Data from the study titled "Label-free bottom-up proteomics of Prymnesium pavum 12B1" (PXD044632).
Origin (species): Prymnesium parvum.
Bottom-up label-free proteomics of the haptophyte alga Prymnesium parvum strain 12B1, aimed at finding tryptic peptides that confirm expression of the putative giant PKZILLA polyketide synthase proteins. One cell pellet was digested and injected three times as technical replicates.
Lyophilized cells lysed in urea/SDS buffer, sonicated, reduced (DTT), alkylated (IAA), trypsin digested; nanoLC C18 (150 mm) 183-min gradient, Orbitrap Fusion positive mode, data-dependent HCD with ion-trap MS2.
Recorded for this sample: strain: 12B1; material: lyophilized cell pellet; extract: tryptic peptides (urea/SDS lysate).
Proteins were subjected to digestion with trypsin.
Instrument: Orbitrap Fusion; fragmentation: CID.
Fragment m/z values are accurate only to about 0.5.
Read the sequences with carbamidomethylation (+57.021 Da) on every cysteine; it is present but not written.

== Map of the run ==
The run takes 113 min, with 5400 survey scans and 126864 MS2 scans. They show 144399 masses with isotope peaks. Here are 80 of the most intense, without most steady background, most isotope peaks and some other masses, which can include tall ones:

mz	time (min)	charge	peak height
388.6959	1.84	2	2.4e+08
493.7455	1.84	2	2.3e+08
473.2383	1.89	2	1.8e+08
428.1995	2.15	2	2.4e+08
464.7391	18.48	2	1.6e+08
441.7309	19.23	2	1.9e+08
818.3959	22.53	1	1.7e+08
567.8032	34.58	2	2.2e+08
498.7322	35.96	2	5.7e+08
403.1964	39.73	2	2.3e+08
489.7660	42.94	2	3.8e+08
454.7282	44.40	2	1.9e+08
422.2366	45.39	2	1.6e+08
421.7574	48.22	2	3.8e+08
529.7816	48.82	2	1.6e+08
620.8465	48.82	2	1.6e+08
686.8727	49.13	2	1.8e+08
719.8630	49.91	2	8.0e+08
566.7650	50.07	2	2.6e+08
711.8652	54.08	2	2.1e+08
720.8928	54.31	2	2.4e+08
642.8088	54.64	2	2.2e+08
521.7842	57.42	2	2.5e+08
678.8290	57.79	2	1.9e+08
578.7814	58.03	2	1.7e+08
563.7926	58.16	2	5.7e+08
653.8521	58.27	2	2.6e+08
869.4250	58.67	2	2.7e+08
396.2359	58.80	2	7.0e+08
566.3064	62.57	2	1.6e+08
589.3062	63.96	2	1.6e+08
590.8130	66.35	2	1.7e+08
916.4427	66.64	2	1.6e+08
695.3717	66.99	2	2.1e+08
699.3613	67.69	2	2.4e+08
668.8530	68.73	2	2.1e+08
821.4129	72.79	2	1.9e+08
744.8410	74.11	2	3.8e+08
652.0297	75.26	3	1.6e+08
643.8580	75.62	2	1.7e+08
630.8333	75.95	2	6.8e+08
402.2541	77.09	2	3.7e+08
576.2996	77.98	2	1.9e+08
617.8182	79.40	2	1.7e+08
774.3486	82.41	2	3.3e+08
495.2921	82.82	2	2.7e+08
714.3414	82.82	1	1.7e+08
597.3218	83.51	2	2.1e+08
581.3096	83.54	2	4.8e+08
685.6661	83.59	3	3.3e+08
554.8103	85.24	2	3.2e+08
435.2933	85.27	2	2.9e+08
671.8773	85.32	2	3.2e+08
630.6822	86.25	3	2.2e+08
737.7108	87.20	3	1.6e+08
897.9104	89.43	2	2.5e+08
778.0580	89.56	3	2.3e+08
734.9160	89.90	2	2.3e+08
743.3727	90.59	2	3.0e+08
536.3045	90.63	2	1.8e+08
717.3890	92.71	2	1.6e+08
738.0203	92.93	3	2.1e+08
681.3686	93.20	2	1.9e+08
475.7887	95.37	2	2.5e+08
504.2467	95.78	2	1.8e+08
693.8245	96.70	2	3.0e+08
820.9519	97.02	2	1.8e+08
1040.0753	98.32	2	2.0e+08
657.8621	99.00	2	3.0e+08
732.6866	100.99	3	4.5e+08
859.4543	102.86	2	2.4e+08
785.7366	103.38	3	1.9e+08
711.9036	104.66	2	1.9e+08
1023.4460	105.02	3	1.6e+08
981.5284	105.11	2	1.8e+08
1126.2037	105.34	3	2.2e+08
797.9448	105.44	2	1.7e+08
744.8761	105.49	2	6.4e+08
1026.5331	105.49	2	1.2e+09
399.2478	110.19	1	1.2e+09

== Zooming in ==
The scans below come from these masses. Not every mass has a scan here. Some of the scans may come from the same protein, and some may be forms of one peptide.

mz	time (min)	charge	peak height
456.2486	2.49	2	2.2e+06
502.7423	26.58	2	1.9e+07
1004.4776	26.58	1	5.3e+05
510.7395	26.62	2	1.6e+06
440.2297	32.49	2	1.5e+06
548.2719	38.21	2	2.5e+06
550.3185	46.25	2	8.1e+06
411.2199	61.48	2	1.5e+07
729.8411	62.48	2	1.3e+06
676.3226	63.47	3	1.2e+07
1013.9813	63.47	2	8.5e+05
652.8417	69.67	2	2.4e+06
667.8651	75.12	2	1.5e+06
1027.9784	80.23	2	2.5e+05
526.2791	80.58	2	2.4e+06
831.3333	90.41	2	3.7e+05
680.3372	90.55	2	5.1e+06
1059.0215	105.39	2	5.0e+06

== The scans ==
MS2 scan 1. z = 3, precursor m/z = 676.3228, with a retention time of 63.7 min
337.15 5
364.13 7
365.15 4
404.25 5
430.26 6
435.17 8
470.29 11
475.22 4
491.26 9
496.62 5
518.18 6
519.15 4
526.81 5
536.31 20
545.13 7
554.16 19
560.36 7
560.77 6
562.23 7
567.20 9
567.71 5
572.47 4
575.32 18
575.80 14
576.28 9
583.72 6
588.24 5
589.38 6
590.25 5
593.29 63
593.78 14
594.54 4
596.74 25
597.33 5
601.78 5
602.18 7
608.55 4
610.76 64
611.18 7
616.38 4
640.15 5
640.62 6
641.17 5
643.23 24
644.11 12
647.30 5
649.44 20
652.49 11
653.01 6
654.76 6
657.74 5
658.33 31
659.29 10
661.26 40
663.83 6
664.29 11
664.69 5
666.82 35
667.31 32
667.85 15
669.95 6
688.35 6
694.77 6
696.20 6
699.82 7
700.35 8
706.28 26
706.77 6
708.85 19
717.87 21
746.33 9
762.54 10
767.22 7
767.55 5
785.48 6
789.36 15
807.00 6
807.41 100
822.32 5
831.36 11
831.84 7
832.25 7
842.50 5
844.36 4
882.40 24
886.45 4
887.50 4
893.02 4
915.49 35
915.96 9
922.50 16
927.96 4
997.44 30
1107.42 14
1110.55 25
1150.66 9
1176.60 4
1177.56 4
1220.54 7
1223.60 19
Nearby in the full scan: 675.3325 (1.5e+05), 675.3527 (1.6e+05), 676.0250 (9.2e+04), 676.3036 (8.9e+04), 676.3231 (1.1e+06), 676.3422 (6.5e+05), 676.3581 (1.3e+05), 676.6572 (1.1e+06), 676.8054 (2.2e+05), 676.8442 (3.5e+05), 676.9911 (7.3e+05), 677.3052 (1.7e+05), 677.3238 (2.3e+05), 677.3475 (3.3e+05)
Ranked matches:
1. TAVYHYSGNNITLGTACGK	confident
Protein: Ribosomal protein eL8/eL30/eS12/Gadd45 domain-containing protein (AB1Y20_007858, A0AB34IT12)
Annotation: 364.13: y3 | 435.17: y4 or b4 | 536.31: y5 | 554.16: b10++ or b5-H2O | 593.29: y6 | 610.76: b11++ | 652.49: b12-H2O++ | 661.26: b12++ | 688.35: y7-H2O | 706.28: y7 | 708.85: b13-H2O++ | 717.87: b13++ | 746.33: b14++ | 789.36: y8-H2O | 807.41: y8 | 822.32: b7 | 927.96: y17++ | 1107.42: b10 | 1220.54: b11

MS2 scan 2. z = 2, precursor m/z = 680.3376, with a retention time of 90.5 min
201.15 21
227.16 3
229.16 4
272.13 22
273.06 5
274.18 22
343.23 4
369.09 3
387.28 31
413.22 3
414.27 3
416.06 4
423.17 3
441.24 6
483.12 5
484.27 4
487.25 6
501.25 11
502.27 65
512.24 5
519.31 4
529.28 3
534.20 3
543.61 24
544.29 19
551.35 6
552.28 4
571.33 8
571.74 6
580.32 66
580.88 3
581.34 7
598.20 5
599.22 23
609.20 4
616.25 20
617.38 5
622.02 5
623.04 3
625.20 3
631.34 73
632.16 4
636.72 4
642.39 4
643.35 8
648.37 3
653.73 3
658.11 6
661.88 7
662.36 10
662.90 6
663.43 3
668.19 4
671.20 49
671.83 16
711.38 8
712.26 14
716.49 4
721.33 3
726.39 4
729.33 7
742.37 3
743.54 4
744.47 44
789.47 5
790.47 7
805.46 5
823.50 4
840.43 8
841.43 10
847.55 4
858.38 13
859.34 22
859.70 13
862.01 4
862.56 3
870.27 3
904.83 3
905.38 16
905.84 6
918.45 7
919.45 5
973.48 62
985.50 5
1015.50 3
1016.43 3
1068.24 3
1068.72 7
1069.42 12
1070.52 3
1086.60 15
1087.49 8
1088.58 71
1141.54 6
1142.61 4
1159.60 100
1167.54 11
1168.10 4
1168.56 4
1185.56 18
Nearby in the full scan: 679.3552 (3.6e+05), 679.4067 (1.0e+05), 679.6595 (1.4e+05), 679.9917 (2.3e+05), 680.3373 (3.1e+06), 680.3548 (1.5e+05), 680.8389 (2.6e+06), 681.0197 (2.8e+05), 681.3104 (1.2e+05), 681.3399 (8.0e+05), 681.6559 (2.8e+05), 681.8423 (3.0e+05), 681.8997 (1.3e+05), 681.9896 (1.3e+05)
Ranked matches:
1. SLADNDLEDLVR	confident
Protein: Protein kinase domain-containing protein (AB1Y20_010448, A0AB34INQ3)
Annotation: 201.15: b2 | 272.13: b3 | 274.18: y2 | 369.09: b4-H2O | 387.28: y3 | 483.12: b5-H2O | 501.25: b5 | 502.27: y4 | 580.32: y10++ | 598.20: b6-H2O | 599.22: b6-NH3 | 616.25: b6 | 617.38: b6 M+1 | 631.34: y5 | 632.16: y5 M+1 | 671.20: prec-H2O++ | 711.38: b7-H2O | 712.26: b7-NH3 | 726.39: y6-H2O | 729.33: b7 | 744.47: y6 | 840.43: b8-H2O | 841.43: y7-H2O or b8-NH3 | 858.38: b8 | 859.34: y7 | 973.48: y8 | 1069.42: b10-NH3 | 1086.60: b10 | 1087.49: b10 M+1 | 1088.58: y9 | 1141.54: y10-H2O | 1159.60: y10 | 1167.54: b11-H2O | 1185.56: b11

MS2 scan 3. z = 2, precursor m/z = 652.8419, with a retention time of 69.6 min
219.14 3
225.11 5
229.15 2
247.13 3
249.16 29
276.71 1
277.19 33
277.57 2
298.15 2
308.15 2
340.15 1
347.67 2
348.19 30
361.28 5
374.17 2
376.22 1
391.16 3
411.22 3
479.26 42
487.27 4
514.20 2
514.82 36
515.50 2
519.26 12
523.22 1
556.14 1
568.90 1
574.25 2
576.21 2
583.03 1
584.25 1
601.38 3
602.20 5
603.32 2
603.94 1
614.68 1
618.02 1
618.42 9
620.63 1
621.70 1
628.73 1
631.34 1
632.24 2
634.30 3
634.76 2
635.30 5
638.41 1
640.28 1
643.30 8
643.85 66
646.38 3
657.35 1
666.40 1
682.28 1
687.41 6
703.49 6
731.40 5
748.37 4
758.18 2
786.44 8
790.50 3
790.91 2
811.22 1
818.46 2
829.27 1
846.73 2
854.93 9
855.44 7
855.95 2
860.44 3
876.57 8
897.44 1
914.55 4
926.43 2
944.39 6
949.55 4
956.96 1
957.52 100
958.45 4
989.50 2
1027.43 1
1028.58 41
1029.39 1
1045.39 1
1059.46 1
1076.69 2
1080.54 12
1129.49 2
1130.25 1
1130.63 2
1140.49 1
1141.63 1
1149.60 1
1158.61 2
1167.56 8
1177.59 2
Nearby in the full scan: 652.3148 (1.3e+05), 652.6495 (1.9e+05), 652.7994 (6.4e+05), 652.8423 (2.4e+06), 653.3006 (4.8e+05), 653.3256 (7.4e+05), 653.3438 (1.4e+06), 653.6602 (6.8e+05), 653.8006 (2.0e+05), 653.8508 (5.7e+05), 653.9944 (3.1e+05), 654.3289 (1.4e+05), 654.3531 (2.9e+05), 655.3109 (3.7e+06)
Ranked matches:
1. YLAPELVQTDR	confident
Protein: Protein kinase domain-containing protein (AB1Y20_010448, A0AB34INQ3)
Annotation: 249.16: a2 | 277.19: b2 | 348.19: b3 | 391.16: y3 | 479.26: y8++ | 514.82: y9++ | 519.26: y4 | 601.38: y5-NH3 | 618.42: y5 | 643.85: prec-H2O++ | 687.41: b6 | 731.40: y6 | 786.44: b7 | 860.44: y7 | 914.55: b8 | 957.52: y8 | 958.45: y8 M+1 | 1028.58: y9 | 1029.39: y9 M+1

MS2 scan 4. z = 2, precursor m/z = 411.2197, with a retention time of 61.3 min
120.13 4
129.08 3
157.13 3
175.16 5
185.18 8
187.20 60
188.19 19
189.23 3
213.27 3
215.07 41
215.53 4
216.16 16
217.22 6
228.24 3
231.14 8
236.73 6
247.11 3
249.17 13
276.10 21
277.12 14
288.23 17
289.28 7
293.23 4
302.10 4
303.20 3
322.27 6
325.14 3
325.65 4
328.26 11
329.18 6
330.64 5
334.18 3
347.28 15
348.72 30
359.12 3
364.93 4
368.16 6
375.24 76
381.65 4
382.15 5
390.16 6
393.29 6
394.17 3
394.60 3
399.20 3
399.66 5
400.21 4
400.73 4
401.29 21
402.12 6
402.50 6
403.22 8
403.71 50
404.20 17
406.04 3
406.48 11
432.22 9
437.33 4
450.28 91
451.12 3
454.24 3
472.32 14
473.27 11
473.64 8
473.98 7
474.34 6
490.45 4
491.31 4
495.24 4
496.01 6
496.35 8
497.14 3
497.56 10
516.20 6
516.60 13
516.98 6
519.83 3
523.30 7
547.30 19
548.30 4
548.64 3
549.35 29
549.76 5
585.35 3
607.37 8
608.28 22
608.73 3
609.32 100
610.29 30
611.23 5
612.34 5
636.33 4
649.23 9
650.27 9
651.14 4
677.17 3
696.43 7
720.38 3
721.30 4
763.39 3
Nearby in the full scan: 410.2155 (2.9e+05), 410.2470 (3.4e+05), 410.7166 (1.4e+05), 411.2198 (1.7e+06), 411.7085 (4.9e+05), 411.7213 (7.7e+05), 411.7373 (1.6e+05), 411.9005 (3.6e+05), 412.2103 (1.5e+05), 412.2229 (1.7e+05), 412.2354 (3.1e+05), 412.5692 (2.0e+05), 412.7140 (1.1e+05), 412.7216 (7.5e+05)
Ranked matches: not identified

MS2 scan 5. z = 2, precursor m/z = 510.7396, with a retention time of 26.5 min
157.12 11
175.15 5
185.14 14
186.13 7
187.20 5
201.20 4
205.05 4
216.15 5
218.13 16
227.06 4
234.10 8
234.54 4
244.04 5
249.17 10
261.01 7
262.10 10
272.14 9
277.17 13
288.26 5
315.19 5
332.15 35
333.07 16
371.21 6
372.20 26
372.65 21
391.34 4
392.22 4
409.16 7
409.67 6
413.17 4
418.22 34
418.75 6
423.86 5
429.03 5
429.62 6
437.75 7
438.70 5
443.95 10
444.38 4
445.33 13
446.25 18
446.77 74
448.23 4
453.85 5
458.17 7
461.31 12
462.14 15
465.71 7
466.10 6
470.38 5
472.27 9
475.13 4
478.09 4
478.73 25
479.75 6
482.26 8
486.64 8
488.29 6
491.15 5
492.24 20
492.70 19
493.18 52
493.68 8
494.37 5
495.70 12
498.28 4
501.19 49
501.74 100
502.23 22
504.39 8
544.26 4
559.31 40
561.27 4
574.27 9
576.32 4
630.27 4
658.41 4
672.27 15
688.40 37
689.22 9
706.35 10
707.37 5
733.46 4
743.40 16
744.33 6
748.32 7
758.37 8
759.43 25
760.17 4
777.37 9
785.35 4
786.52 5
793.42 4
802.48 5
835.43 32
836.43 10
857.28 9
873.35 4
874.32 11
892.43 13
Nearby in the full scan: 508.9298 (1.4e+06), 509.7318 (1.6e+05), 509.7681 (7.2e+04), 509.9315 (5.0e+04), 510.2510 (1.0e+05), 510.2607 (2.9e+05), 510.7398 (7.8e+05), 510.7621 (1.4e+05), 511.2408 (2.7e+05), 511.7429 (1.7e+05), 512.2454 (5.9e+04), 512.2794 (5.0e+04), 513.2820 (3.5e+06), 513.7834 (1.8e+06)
Ranked matches:
1. GAGM[+15.9949]ENINAK	confident
Protein: Ribosomal protein eL8/eL30/eS12/Gadd45 domain-containing protein (AB1Y20_007858, A0AB34IT12)
Annotation: 218.13: y2 | 332.15: y3 | 333.07: b4 | 418.22: y7++ | 445.33: y4 | 446.77: y8++ | 462.14: b5 | 482.26: y9++ | 501.74: prec-H2O++ | 559.31: y5 | 576.32: b6 | 672.27: b7-NH3 | 688.40: y6 | 785.35: b8-H2O | 835.43: y7 | 836.43: y7 M+1 | 857.28: b9-NH3 | 874.32: b9 | 892.43: y8

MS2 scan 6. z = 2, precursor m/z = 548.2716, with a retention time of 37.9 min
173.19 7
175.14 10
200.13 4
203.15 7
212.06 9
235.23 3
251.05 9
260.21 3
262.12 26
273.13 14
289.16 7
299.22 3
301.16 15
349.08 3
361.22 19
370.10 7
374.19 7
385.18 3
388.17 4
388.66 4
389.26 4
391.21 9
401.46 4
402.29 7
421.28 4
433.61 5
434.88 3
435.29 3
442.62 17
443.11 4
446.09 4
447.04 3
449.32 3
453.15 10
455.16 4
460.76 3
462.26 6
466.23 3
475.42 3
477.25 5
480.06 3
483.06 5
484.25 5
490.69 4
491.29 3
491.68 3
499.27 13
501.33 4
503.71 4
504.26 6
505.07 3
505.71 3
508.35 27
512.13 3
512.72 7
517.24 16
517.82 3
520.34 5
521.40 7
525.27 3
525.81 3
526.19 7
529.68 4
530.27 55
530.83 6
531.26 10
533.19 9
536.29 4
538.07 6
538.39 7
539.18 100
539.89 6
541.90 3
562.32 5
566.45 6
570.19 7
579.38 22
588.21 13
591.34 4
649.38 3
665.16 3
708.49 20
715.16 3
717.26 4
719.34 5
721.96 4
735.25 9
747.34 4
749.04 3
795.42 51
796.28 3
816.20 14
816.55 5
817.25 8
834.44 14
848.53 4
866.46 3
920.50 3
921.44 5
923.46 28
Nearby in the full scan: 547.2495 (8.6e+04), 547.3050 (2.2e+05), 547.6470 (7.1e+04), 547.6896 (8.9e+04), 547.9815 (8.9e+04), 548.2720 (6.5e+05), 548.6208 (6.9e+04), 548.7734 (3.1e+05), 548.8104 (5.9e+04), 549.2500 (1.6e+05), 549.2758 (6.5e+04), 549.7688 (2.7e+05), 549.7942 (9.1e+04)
Ranked matches:
1. ATGASEAFVSR	confident
Protein: CUE domain-containing protein (AB1Y20_006599, A0AB34J290)
Annotation: 173.19: b2 | 175.14: y1 | 212.06: b3-H2O | 262.12: y2 | 273.13: a4 | 301.16: b4 | 361.22: y3 | 388.17: b5 | 491.29: y4-NH3 | 499.27: b6-H2O | 508.35: y4 | 517.24: b6 | 539.18: prec-H2O++ | 562.32: y5-NH3 | 579.38: y5 | 588.21: b7 | 708.49: y6 | 735.25: b8 | 795.42: y7 | 796.28: y7 M+1 | 834.44: b9 | 866.46: y8 | 921.44: b10 | 923.46: y9

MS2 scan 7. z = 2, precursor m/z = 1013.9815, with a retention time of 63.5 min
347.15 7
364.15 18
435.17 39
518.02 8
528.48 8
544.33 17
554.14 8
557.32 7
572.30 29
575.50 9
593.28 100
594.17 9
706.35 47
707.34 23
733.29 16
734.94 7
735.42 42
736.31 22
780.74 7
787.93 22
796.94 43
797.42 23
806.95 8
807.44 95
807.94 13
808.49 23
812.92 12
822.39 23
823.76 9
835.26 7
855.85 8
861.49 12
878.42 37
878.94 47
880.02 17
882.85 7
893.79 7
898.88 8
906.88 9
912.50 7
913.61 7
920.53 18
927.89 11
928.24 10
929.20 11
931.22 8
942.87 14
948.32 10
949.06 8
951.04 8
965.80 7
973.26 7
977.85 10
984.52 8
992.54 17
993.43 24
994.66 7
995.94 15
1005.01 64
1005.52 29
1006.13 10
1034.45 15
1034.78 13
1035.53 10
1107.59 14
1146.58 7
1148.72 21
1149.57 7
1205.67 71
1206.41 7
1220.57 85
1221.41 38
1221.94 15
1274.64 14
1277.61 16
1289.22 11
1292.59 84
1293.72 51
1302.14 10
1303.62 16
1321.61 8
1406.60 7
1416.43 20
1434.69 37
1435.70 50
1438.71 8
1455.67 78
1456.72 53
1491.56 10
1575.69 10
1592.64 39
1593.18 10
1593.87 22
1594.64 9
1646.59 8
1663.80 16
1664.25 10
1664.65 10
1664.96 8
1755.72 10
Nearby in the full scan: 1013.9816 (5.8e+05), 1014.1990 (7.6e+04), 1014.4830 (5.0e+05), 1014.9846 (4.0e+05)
Same neutral mass as scan 1, in a different charge state and at about the same time. Shared peaks include scan 1's b7, b10, b11, y3, y6, y7, y8 and y17++.
Ranked matches:
1. TAVYHYSGNNITLGTACGK	confident
Protein: Ribosomal protein eL8/eL30/eS12/Gadd45 domain-containing protein (AB1Y20_007858, A0AB34IT12)
Annotation: 347.15: y3-NH3 | 364.15: y3 | 435.17: y4 or b4 | 518.02: y10++ | 544.33: a5 | 572.30: b5 | 593.28: y6 | 594.17: y6 M+1 | 706.35: y7 | 735.42: b6 | 736.31: b6 M+1 | 796.94: y15++ or b15++ | 807.44: y8 | 822.39: b7 | 861.49: b8-H2O | 878.42: y16++ | 912.50: b17++ | 920.53: y9 | 927.89: y17++ | 993.43: b9 | 1005.01: prec-H2O++ | 1034.45: y10 | 1107.59: b10 | 1205.67: y12 | 1220.57: b11 | 1221.41: b11 M+1 | 1274.64: y13-H2O | 1292.59: y13 | 1293.72: y13 M+1 | 1303.62: b12-H2O | 1321.61: b12 | 1406.60: a13 | 1434.69: b13 | 1438.71: y14-NH3 | 1455.67: y14 | 1456.72: y14 M+1 | 1575.69: b15-NH3 or y15-NH3 | 1592.64: y15 | 1663.80: b16 | 1755.72: y16

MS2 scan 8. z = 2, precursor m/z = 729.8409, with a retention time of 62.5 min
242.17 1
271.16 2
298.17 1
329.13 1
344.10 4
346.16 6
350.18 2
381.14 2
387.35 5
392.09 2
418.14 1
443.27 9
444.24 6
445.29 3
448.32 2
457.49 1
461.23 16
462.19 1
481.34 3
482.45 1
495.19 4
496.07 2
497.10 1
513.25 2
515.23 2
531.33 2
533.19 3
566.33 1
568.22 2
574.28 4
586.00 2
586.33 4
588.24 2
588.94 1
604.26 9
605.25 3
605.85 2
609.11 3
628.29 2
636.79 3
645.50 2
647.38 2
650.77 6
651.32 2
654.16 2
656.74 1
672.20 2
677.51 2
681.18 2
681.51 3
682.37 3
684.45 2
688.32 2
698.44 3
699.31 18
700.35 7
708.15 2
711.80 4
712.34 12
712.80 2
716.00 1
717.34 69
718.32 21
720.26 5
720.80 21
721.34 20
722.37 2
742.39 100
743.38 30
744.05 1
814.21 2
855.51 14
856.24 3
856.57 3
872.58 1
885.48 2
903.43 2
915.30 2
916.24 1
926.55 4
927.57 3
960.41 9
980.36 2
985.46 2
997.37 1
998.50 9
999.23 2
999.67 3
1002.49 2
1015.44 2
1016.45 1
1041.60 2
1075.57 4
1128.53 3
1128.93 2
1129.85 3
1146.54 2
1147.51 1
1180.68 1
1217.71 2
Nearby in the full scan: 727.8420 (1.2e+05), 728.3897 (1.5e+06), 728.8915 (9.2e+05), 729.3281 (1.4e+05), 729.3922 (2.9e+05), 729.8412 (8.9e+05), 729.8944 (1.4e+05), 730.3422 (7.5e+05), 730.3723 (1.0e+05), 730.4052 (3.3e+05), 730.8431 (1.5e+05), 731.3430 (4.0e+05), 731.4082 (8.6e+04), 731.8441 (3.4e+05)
Ranked matches:
1. DAGSSDALPAIDGNR	confident
Protein: Protein kinase domain-containing protein (AB1Y20_010448, A0AB34INQ3)
Annotation: 271.16: y2-H2O | 346.16: y3 | 443.27: y4-H2O | 461.23: y4 | 462.19: y4 M+1 | 533.19: b6 | 574.28: y5 | 586.33: b7-H2O | 604.26: b7 | 605.25: b7 M+1 | 636.79: y13++ | 699.31: b8-H2O | 700.35: b8-H2O M+1 | 717.34: b8 | 718.32: b8 M+1 | 720.80: prec-H2O++ | 742.39: y7 | 743.38: y7 M+1 | 855.51: y8 | 885.48: b10 | 926.55: y9 | 927.57: y9 M+1 | 998.50: b11 | 1128.53: y11

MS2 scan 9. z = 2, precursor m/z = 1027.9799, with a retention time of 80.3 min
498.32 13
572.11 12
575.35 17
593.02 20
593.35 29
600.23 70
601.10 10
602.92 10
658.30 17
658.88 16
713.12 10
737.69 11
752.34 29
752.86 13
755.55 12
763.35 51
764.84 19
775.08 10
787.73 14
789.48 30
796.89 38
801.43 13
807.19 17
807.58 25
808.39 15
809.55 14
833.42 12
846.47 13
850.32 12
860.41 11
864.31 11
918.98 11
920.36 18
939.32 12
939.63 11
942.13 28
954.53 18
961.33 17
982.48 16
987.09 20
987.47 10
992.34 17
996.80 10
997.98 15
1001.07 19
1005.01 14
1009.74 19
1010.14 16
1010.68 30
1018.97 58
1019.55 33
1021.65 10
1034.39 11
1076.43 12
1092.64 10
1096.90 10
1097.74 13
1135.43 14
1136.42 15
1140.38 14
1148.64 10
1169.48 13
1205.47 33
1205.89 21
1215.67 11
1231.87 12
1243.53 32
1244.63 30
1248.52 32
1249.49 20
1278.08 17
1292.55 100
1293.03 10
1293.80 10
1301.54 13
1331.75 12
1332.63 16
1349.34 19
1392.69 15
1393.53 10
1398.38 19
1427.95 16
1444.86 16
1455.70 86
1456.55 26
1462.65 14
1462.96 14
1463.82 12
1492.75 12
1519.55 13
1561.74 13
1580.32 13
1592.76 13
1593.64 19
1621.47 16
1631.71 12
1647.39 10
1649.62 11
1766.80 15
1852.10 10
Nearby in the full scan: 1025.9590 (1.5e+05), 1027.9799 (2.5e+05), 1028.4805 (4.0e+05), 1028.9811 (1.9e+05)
Relative to scan 7, the neutral mass is about 28.00 Da heavier. The peaks in common include that scan's y6, y8, y9, y10, y12, y13, y14 and y15. Shifted by that mass: scan 7's b5 to 600.23, b6 to 763.35, b7 to 850.32, b10 to 1135.43, b11 to 1248.52.
Ranked matches:
1. [+27.9949]-TAVYHYSGNNITLGTACGK	likely
Protein: Ribosomal protein eL8/eL30/eS12/Gadd45 domain-containing protein (AB1Y20_007858, A0AB34IT12), if the peptide is right
Annotation: 593.35: y6 | 600.23: b5 | 601.10: b5 M+1 | 763.35: b6 | 796.89: y15++ | 807.58: y8 | 808.39: y8 M+1 | 850.32: b7 | 920.36: y9 | 1018.97: prec-H2O++ | 1034.39: y10 | 1135.43: b10 | 1148.64: y11 | 1205.47: y12 | 1248.52: b11 | 1249.49: b11 M+1 | 1292.55: y13 | 1332.63: b12-NH3 | 1455.70: y14 | 1456.55: y14 M+1 | 1462.65: b13 | 1519.55: b14 | 1592.76: y15

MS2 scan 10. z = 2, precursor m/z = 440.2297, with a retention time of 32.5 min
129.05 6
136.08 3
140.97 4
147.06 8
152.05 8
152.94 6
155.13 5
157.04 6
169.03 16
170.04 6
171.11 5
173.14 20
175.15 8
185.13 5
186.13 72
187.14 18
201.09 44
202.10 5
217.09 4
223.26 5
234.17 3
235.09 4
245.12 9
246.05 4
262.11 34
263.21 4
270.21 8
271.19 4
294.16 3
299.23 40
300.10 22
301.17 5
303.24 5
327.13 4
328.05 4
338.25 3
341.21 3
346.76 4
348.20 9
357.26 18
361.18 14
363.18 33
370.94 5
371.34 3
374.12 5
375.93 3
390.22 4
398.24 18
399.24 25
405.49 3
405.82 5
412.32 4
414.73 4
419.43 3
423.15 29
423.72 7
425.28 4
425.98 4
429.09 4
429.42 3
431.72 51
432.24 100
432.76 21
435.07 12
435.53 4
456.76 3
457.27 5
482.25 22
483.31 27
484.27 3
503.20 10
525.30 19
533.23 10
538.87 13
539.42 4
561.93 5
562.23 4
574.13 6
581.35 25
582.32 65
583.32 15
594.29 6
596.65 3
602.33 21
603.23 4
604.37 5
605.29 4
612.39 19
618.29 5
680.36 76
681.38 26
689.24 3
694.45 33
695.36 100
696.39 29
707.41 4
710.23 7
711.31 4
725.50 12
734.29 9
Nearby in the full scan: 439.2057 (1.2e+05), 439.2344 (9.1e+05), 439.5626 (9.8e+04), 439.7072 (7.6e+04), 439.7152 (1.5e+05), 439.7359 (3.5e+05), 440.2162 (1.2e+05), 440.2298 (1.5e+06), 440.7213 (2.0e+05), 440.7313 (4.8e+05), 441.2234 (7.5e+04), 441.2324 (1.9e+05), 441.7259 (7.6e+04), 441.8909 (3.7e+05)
Ranked matches:
1. GQLVGYDK	confident
Protein: Protein kinase domain-containing protein (AB1Y20_010448, A0AB34INQ3)
Annotation: 136.08: immonium Y | 147.06: y1 | 169.03: b2-NH3 | 186.13: b2 | 245.12: y2-NH3 | 262.11: y2 | 299.23: b3 | 398.24: b4 | 425.28: y3 | 431.72: prec-H2O++ | 482.25: y4 | 581.35: y5 | 618.29: b6 | 694.45: y6

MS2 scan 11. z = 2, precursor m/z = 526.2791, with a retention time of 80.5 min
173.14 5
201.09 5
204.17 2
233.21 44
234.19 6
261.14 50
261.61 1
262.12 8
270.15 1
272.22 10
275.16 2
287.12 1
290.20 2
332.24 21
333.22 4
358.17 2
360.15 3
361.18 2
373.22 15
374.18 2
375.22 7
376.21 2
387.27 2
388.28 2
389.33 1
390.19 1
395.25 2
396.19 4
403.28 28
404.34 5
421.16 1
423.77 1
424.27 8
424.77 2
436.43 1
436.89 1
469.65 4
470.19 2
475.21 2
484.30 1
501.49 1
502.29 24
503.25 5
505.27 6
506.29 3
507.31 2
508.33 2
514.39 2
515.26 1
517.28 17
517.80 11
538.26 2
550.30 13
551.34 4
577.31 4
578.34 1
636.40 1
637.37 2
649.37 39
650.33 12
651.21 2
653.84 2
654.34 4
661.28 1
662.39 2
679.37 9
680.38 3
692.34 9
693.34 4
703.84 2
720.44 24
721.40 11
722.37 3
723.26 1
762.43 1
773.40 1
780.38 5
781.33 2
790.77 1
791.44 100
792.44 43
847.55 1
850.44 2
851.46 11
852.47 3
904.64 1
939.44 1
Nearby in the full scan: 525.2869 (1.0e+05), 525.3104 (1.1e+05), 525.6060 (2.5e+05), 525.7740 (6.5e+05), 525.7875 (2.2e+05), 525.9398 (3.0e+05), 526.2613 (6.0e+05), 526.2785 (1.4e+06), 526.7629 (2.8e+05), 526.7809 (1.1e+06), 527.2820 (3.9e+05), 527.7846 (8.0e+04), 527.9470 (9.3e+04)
Ranked matches:
1. LFAAFETPR	confident
Protein: Protein kinase domain-containing protein (AB1Y20_010448, A0AB34INQ3)
Annotation: 233.21: a2 | 261.14: b2 | 272.22: y2 | 332.24: b3 | 373.22: y3 | 374.18: y3 M+1 | 375.22: a4 | 396.19: y7++ | 403.28: b4 | 404.34: b4 M+1 | 502.29: y4 | 503.25: y4 M+1 | 517.28: prec-H2O++ | 550.30: b5 | 551.34: b5 M+1 | 649.37: y5 | 650.33: y5 M+1 | 679.37: b6 | 680.38: b6 M+1 | 720.44: y6 | 721.40: y6 M+1 | 780.38: b7 | 781.33: b7 M+1 | 791.44: y7 | 792.44: y7 M+1

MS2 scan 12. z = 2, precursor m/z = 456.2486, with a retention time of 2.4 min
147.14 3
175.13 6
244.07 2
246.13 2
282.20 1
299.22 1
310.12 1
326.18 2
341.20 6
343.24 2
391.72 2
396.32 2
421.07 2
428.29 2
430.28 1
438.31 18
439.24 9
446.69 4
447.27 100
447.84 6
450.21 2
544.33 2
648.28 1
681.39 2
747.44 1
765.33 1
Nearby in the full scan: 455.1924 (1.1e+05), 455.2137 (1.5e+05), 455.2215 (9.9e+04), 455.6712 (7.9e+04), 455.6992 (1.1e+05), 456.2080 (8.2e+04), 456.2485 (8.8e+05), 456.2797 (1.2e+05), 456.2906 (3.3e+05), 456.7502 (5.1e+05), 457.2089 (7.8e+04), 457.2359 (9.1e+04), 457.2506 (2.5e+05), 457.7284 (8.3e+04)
Ranked matches:
1. ETHNAIVK	confident
Protein: Protein kinase domain-containing protein (AB1Y20_010448, A0AB34INQ3)
Annotation: 147.14: y1 | 246.13: y2 | 447.27: prec-H2O++

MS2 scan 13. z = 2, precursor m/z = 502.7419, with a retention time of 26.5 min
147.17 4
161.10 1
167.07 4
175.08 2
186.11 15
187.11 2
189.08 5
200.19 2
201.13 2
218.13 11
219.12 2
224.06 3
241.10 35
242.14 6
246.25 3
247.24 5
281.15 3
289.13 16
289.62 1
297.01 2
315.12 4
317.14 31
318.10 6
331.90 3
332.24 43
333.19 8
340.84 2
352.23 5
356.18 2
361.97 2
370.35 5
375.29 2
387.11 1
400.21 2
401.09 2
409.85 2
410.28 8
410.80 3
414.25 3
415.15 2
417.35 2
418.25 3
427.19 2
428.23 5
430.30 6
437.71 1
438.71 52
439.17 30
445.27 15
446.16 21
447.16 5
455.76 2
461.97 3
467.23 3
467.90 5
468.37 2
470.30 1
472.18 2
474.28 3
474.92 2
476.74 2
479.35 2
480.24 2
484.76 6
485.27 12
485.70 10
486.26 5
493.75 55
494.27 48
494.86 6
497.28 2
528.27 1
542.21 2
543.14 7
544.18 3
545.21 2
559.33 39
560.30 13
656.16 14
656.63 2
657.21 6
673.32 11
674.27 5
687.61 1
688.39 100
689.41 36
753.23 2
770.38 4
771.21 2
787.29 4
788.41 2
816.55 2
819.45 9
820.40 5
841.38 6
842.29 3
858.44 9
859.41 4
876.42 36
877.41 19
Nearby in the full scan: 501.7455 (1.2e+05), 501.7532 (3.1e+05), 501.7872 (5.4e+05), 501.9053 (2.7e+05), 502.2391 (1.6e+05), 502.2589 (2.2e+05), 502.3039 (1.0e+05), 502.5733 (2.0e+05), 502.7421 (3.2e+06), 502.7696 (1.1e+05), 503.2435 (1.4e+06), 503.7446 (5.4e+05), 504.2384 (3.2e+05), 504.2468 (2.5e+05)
Against scan 5, the neutral mass is about 16.00 Da lighter. The peaks in common include scan 5's y2, y3, y4, y5 and y6. Shifted by that mass, divided by the ion's charge: that scan's b4 to 317.14, b5 to 446.16, b9 to 858.44, y7 to 819.45, y7++ to 410.28.
Ranked matches:
1. GAGMENINAK	confident
Protein: Ribosomal protein eL8/eL30/eS12/Gadd45 domain-containing protein (AB1Y20_007858, A0AB34IT12)
Annotation: 147.17: y1 | 186.11: b3 | 218.13: y2 | 289.13: a4 | 317.14: b4 | 332.24: y3 | 410.28: y7++ | 438.71: y8++ | 445.27: y4 | 446.16: b5 | 447.16: b5 M+1 | 474.28: y9++ | 493.75: prec-H2O++ | 543.14: b6-NH3 | 544.18: b6-NH3 M+1 | 559.33: y5 | 673.32: b7 | 674.27: b7 M+1 | 688.39: y6 | 689.41: y6 M+1 | 770.38: b8-NH3 | 771.21: b8-NH3 M+1 | 787.29: b8 | 788.41: b8 M+1 | 819.45: y7 | 820.40: y7 M+1 | 841.38: b9-NH3 | 842.29: b9-NH3 M+1 | 858.44: b9 | 876.42: y8 | 877.41: y8 M+1

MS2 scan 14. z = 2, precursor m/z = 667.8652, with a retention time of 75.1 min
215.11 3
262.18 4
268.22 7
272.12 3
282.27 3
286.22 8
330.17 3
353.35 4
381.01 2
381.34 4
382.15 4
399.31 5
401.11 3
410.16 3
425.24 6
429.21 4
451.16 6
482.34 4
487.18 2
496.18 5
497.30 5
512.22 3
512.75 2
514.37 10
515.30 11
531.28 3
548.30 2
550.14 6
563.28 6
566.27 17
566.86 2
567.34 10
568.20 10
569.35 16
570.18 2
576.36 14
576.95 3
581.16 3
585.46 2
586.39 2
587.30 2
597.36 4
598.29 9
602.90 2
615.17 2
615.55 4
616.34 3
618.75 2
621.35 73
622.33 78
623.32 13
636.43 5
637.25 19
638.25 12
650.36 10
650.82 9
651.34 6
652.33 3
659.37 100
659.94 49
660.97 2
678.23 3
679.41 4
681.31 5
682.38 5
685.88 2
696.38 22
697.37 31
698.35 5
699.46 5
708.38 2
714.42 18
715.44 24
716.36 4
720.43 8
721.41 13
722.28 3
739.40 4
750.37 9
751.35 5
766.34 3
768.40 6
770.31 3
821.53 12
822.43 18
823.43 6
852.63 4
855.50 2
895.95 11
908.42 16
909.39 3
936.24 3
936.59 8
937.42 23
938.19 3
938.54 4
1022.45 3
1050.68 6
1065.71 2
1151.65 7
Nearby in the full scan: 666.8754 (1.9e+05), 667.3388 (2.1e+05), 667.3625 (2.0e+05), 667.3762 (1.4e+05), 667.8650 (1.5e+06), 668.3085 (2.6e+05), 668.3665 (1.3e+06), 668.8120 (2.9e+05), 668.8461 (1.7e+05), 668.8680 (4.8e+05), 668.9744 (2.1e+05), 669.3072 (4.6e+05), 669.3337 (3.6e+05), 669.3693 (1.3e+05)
Ranked matches:
1. IATLDTVPVYSR	confident
Protein: Ubiquitinyl hydrolase 1 (AB1Y20_016493, A0AB34IA71)
Annotation: 262.18: y2 | 268.22: b3-H2O | 286.22: b3 | 381.34: b4-H2O | 399.31: b4 | 425.24: y3 | 514.37: b5 | 597.36: b6-H2O | 621.35: y5 | 696.38: b7-H2O | 714.42: b7 | 720.43: y6 | 821.53: y7 | 936.59: y8

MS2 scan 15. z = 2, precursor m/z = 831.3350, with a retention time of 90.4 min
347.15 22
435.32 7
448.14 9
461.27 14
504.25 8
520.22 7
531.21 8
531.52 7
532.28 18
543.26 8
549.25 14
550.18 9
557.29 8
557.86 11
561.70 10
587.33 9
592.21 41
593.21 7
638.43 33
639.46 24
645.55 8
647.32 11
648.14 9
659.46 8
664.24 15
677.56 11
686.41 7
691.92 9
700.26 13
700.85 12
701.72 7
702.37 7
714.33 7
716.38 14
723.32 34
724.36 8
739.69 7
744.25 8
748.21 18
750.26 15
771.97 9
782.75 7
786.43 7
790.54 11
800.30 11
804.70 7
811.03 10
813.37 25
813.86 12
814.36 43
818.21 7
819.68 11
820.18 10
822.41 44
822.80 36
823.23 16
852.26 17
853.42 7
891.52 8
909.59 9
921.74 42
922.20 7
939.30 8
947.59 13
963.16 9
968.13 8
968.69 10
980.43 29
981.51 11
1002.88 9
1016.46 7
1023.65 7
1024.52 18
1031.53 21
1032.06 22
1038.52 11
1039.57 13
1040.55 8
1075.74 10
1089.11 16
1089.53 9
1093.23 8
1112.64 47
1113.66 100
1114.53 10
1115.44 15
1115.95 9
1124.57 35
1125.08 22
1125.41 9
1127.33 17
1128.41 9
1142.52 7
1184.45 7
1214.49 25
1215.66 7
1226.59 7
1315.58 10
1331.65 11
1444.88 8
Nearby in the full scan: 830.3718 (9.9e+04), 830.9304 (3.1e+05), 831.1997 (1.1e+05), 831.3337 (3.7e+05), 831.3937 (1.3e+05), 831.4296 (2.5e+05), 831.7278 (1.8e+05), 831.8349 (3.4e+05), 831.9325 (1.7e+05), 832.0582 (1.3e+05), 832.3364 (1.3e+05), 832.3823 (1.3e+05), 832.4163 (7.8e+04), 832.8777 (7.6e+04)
Ranked matches:
1. FDGQSFQEMMNGDR	confident
Protein: Ubiquitinyl hydrolase 1 (AB1Y20_016493, A0AB34IA71)
Annotation: 347.15: y3 | 448.14: b4 | 461.27: y4 | 592.21: y5 | 593.21: y5 M+1 | 664.24: b6-H2O | 700.26: y12++ | 723.32: y6 | 724.36: y6 M+1 | 822.41: prec-H2O++ | 852.26: y7 | 853.42: y7 M+1 | 939.30: b8 | 980.43: y8 | 981.51: y8 M+1 | 1127.33: y9 | 1128.41: y9 M+1 | 1184.45: b10-NH3 | 1214.49: y10 | 1215.66: y10 M+1 | 1315.58: b11

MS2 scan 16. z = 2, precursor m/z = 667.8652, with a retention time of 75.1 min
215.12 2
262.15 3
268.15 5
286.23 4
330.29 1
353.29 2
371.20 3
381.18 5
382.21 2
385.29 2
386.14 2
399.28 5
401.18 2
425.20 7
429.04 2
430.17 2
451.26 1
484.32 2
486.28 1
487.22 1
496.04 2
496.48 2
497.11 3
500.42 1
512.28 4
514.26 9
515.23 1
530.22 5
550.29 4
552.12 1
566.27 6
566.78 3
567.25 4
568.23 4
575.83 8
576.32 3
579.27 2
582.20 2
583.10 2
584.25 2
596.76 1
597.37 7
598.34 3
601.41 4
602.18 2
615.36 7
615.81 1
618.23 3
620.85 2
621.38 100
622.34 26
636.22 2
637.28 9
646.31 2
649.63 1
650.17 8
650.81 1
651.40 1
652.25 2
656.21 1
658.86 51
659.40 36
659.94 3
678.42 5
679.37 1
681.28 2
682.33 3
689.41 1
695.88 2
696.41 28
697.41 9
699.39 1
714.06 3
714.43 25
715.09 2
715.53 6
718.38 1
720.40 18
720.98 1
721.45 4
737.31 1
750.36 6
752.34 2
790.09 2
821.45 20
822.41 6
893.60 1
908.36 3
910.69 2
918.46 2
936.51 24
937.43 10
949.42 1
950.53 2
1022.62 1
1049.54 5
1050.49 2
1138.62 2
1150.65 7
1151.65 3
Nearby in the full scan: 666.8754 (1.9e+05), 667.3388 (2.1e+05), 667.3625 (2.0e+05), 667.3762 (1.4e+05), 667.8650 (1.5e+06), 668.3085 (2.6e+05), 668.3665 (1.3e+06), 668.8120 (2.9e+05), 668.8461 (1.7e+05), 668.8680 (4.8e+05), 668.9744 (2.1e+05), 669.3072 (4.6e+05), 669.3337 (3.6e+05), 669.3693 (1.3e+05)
The same precursor as scan 14 and at about the same time. Recurring here: that scan's b5, b7, y2, y3, y5, y6, y7 and y8.
Ranked matches:
1. IATLDTVPVYSR	confident
Protein: Ubiquitinyl hydrolase 1 (AB1Y20_016493, A0AB34IA71)
Annotation: 262.15: y2 | 268.15: b3-H2O | 286.23: b3 | 371.20: a4 | 381.18: b4-H2O | 399.28: b4 | 425.20: y3 | 514.26: b5 | 515.23: b5 M+1 | 575.83: y10++ | 597.37: b6-H2O | 598.34: b6-H2O M+1 | 615.36: b6 | 621.38: y5 | 622.34: y5 M+1 | 658.86: prec-H2O++ | 696.41: b7-H2O | 697.41: b7-H2O M+1 | 714.43: b7 | 720.40: y6 | 821.45: y7 | 822.41: y7 M+1 | 918.46: y8-H2O | 936.51: y8 | 937.43: y8 M+1 | 1049.54: y9 | 1050.49: y9 M+1 | 1150.65: y10 | 1151.65: y10 M+1

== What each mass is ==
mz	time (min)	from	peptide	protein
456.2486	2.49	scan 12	ETHNAIVK	Protein kinase domain-containing protein (A0AB34INQ3)
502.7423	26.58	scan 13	GAGMENINAK	Ribosomal protein eL8/eL30/eS12/Gadd45 domain-containing protein (A0AB34IT12)
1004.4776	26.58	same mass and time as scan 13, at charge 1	GAGMENINAK	Ribosomal protein eL8/eL30/eS12/Gadd45 domain-containing protein (A0AB34IT12)
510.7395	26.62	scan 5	GAGM[+15.9949]ENINAK	Ribosomal protein eL8/eL30/eS12/Gadd45 domain-containing protein (A0AB34IT12)
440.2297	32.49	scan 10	GQLVGYDK	Protein kinase domain-containing protein (A0AB34INQ3)
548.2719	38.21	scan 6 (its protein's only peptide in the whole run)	ATGASEAFVSR	CUE domain-containing protein (A0AB34J290) (rests on one peptide)
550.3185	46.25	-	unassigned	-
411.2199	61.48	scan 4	unassigned	-
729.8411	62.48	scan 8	DAGSSDALPAIDGNR	Protein kinase domain-containing protein (A0AB34INQ3)
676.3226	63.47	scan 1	TAVYHYSGNNITLGTACGK	Ribosomal protein eL8/eL30/eS12/Gadd45 domain-containing protein (A0AB34IT12)
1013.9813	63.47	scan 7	TAVYHYSGNNITLGTACGK	Ribosomal protein eL8/eL30/eS12/Gadd45 domain-containing protein (A0AB34IT12)
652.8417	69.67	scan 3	YLAPELVQTDR	Protein kinase domain-containing protein (A0AB34INQ3)
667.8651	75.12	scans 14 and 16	IATLDTVPVYSR	Ubiquitinyl hydrolase 1 (A0AB34IA71)
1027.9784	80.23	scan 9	[+27.9949]-TAVYHYSGNNITLGTACGK (uncertain)	Ribosomal protein eL8/eL30/eS12/Gadd45 domain-containing protein (A0AB34IT12), if the peptide is right
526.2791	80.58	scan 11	LFAAFETPR	Protein kinase domain-containing protein (A0AB34INQ3)
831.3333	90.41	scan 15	FDGQSFQEMMNGDR	Ubiquitinyl hydrolase 1 (A0AB34IA71)
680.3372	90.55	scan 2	SLADNDLEDLVR	Protein kinase domain-containing protein (A0AB34INQ3)
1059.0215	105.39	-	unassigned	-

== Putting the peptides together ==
- Scans 1, 5, 7 and 13: 2 peptides of Ribosomal protein eL8/eL30/eS12/Gadd45 domain-containing protein (AB1Y20_007858, A0AB34IT12). These scans cover residues 13-22 and 74-92 of its 117 residues. Scan 9 may belong here too.
- Scans 2, 3, 8, 10, 11 and 12: 6 peptides of Protein kinase domain-containing protein (AB1Y20_010448, A0AB34INQ3). These scans cover residues 128-139, 155-163, 259-277, 305-312 and 401-415 of its 415 residues.
- Scans 14, 15 and 16: 2 peptides of Ubiquitinyl hydrolase 1 (AB1Y20_016493, A0AB34IA71). These scans cover residues 114-125 and 311-324 of its 445 residues.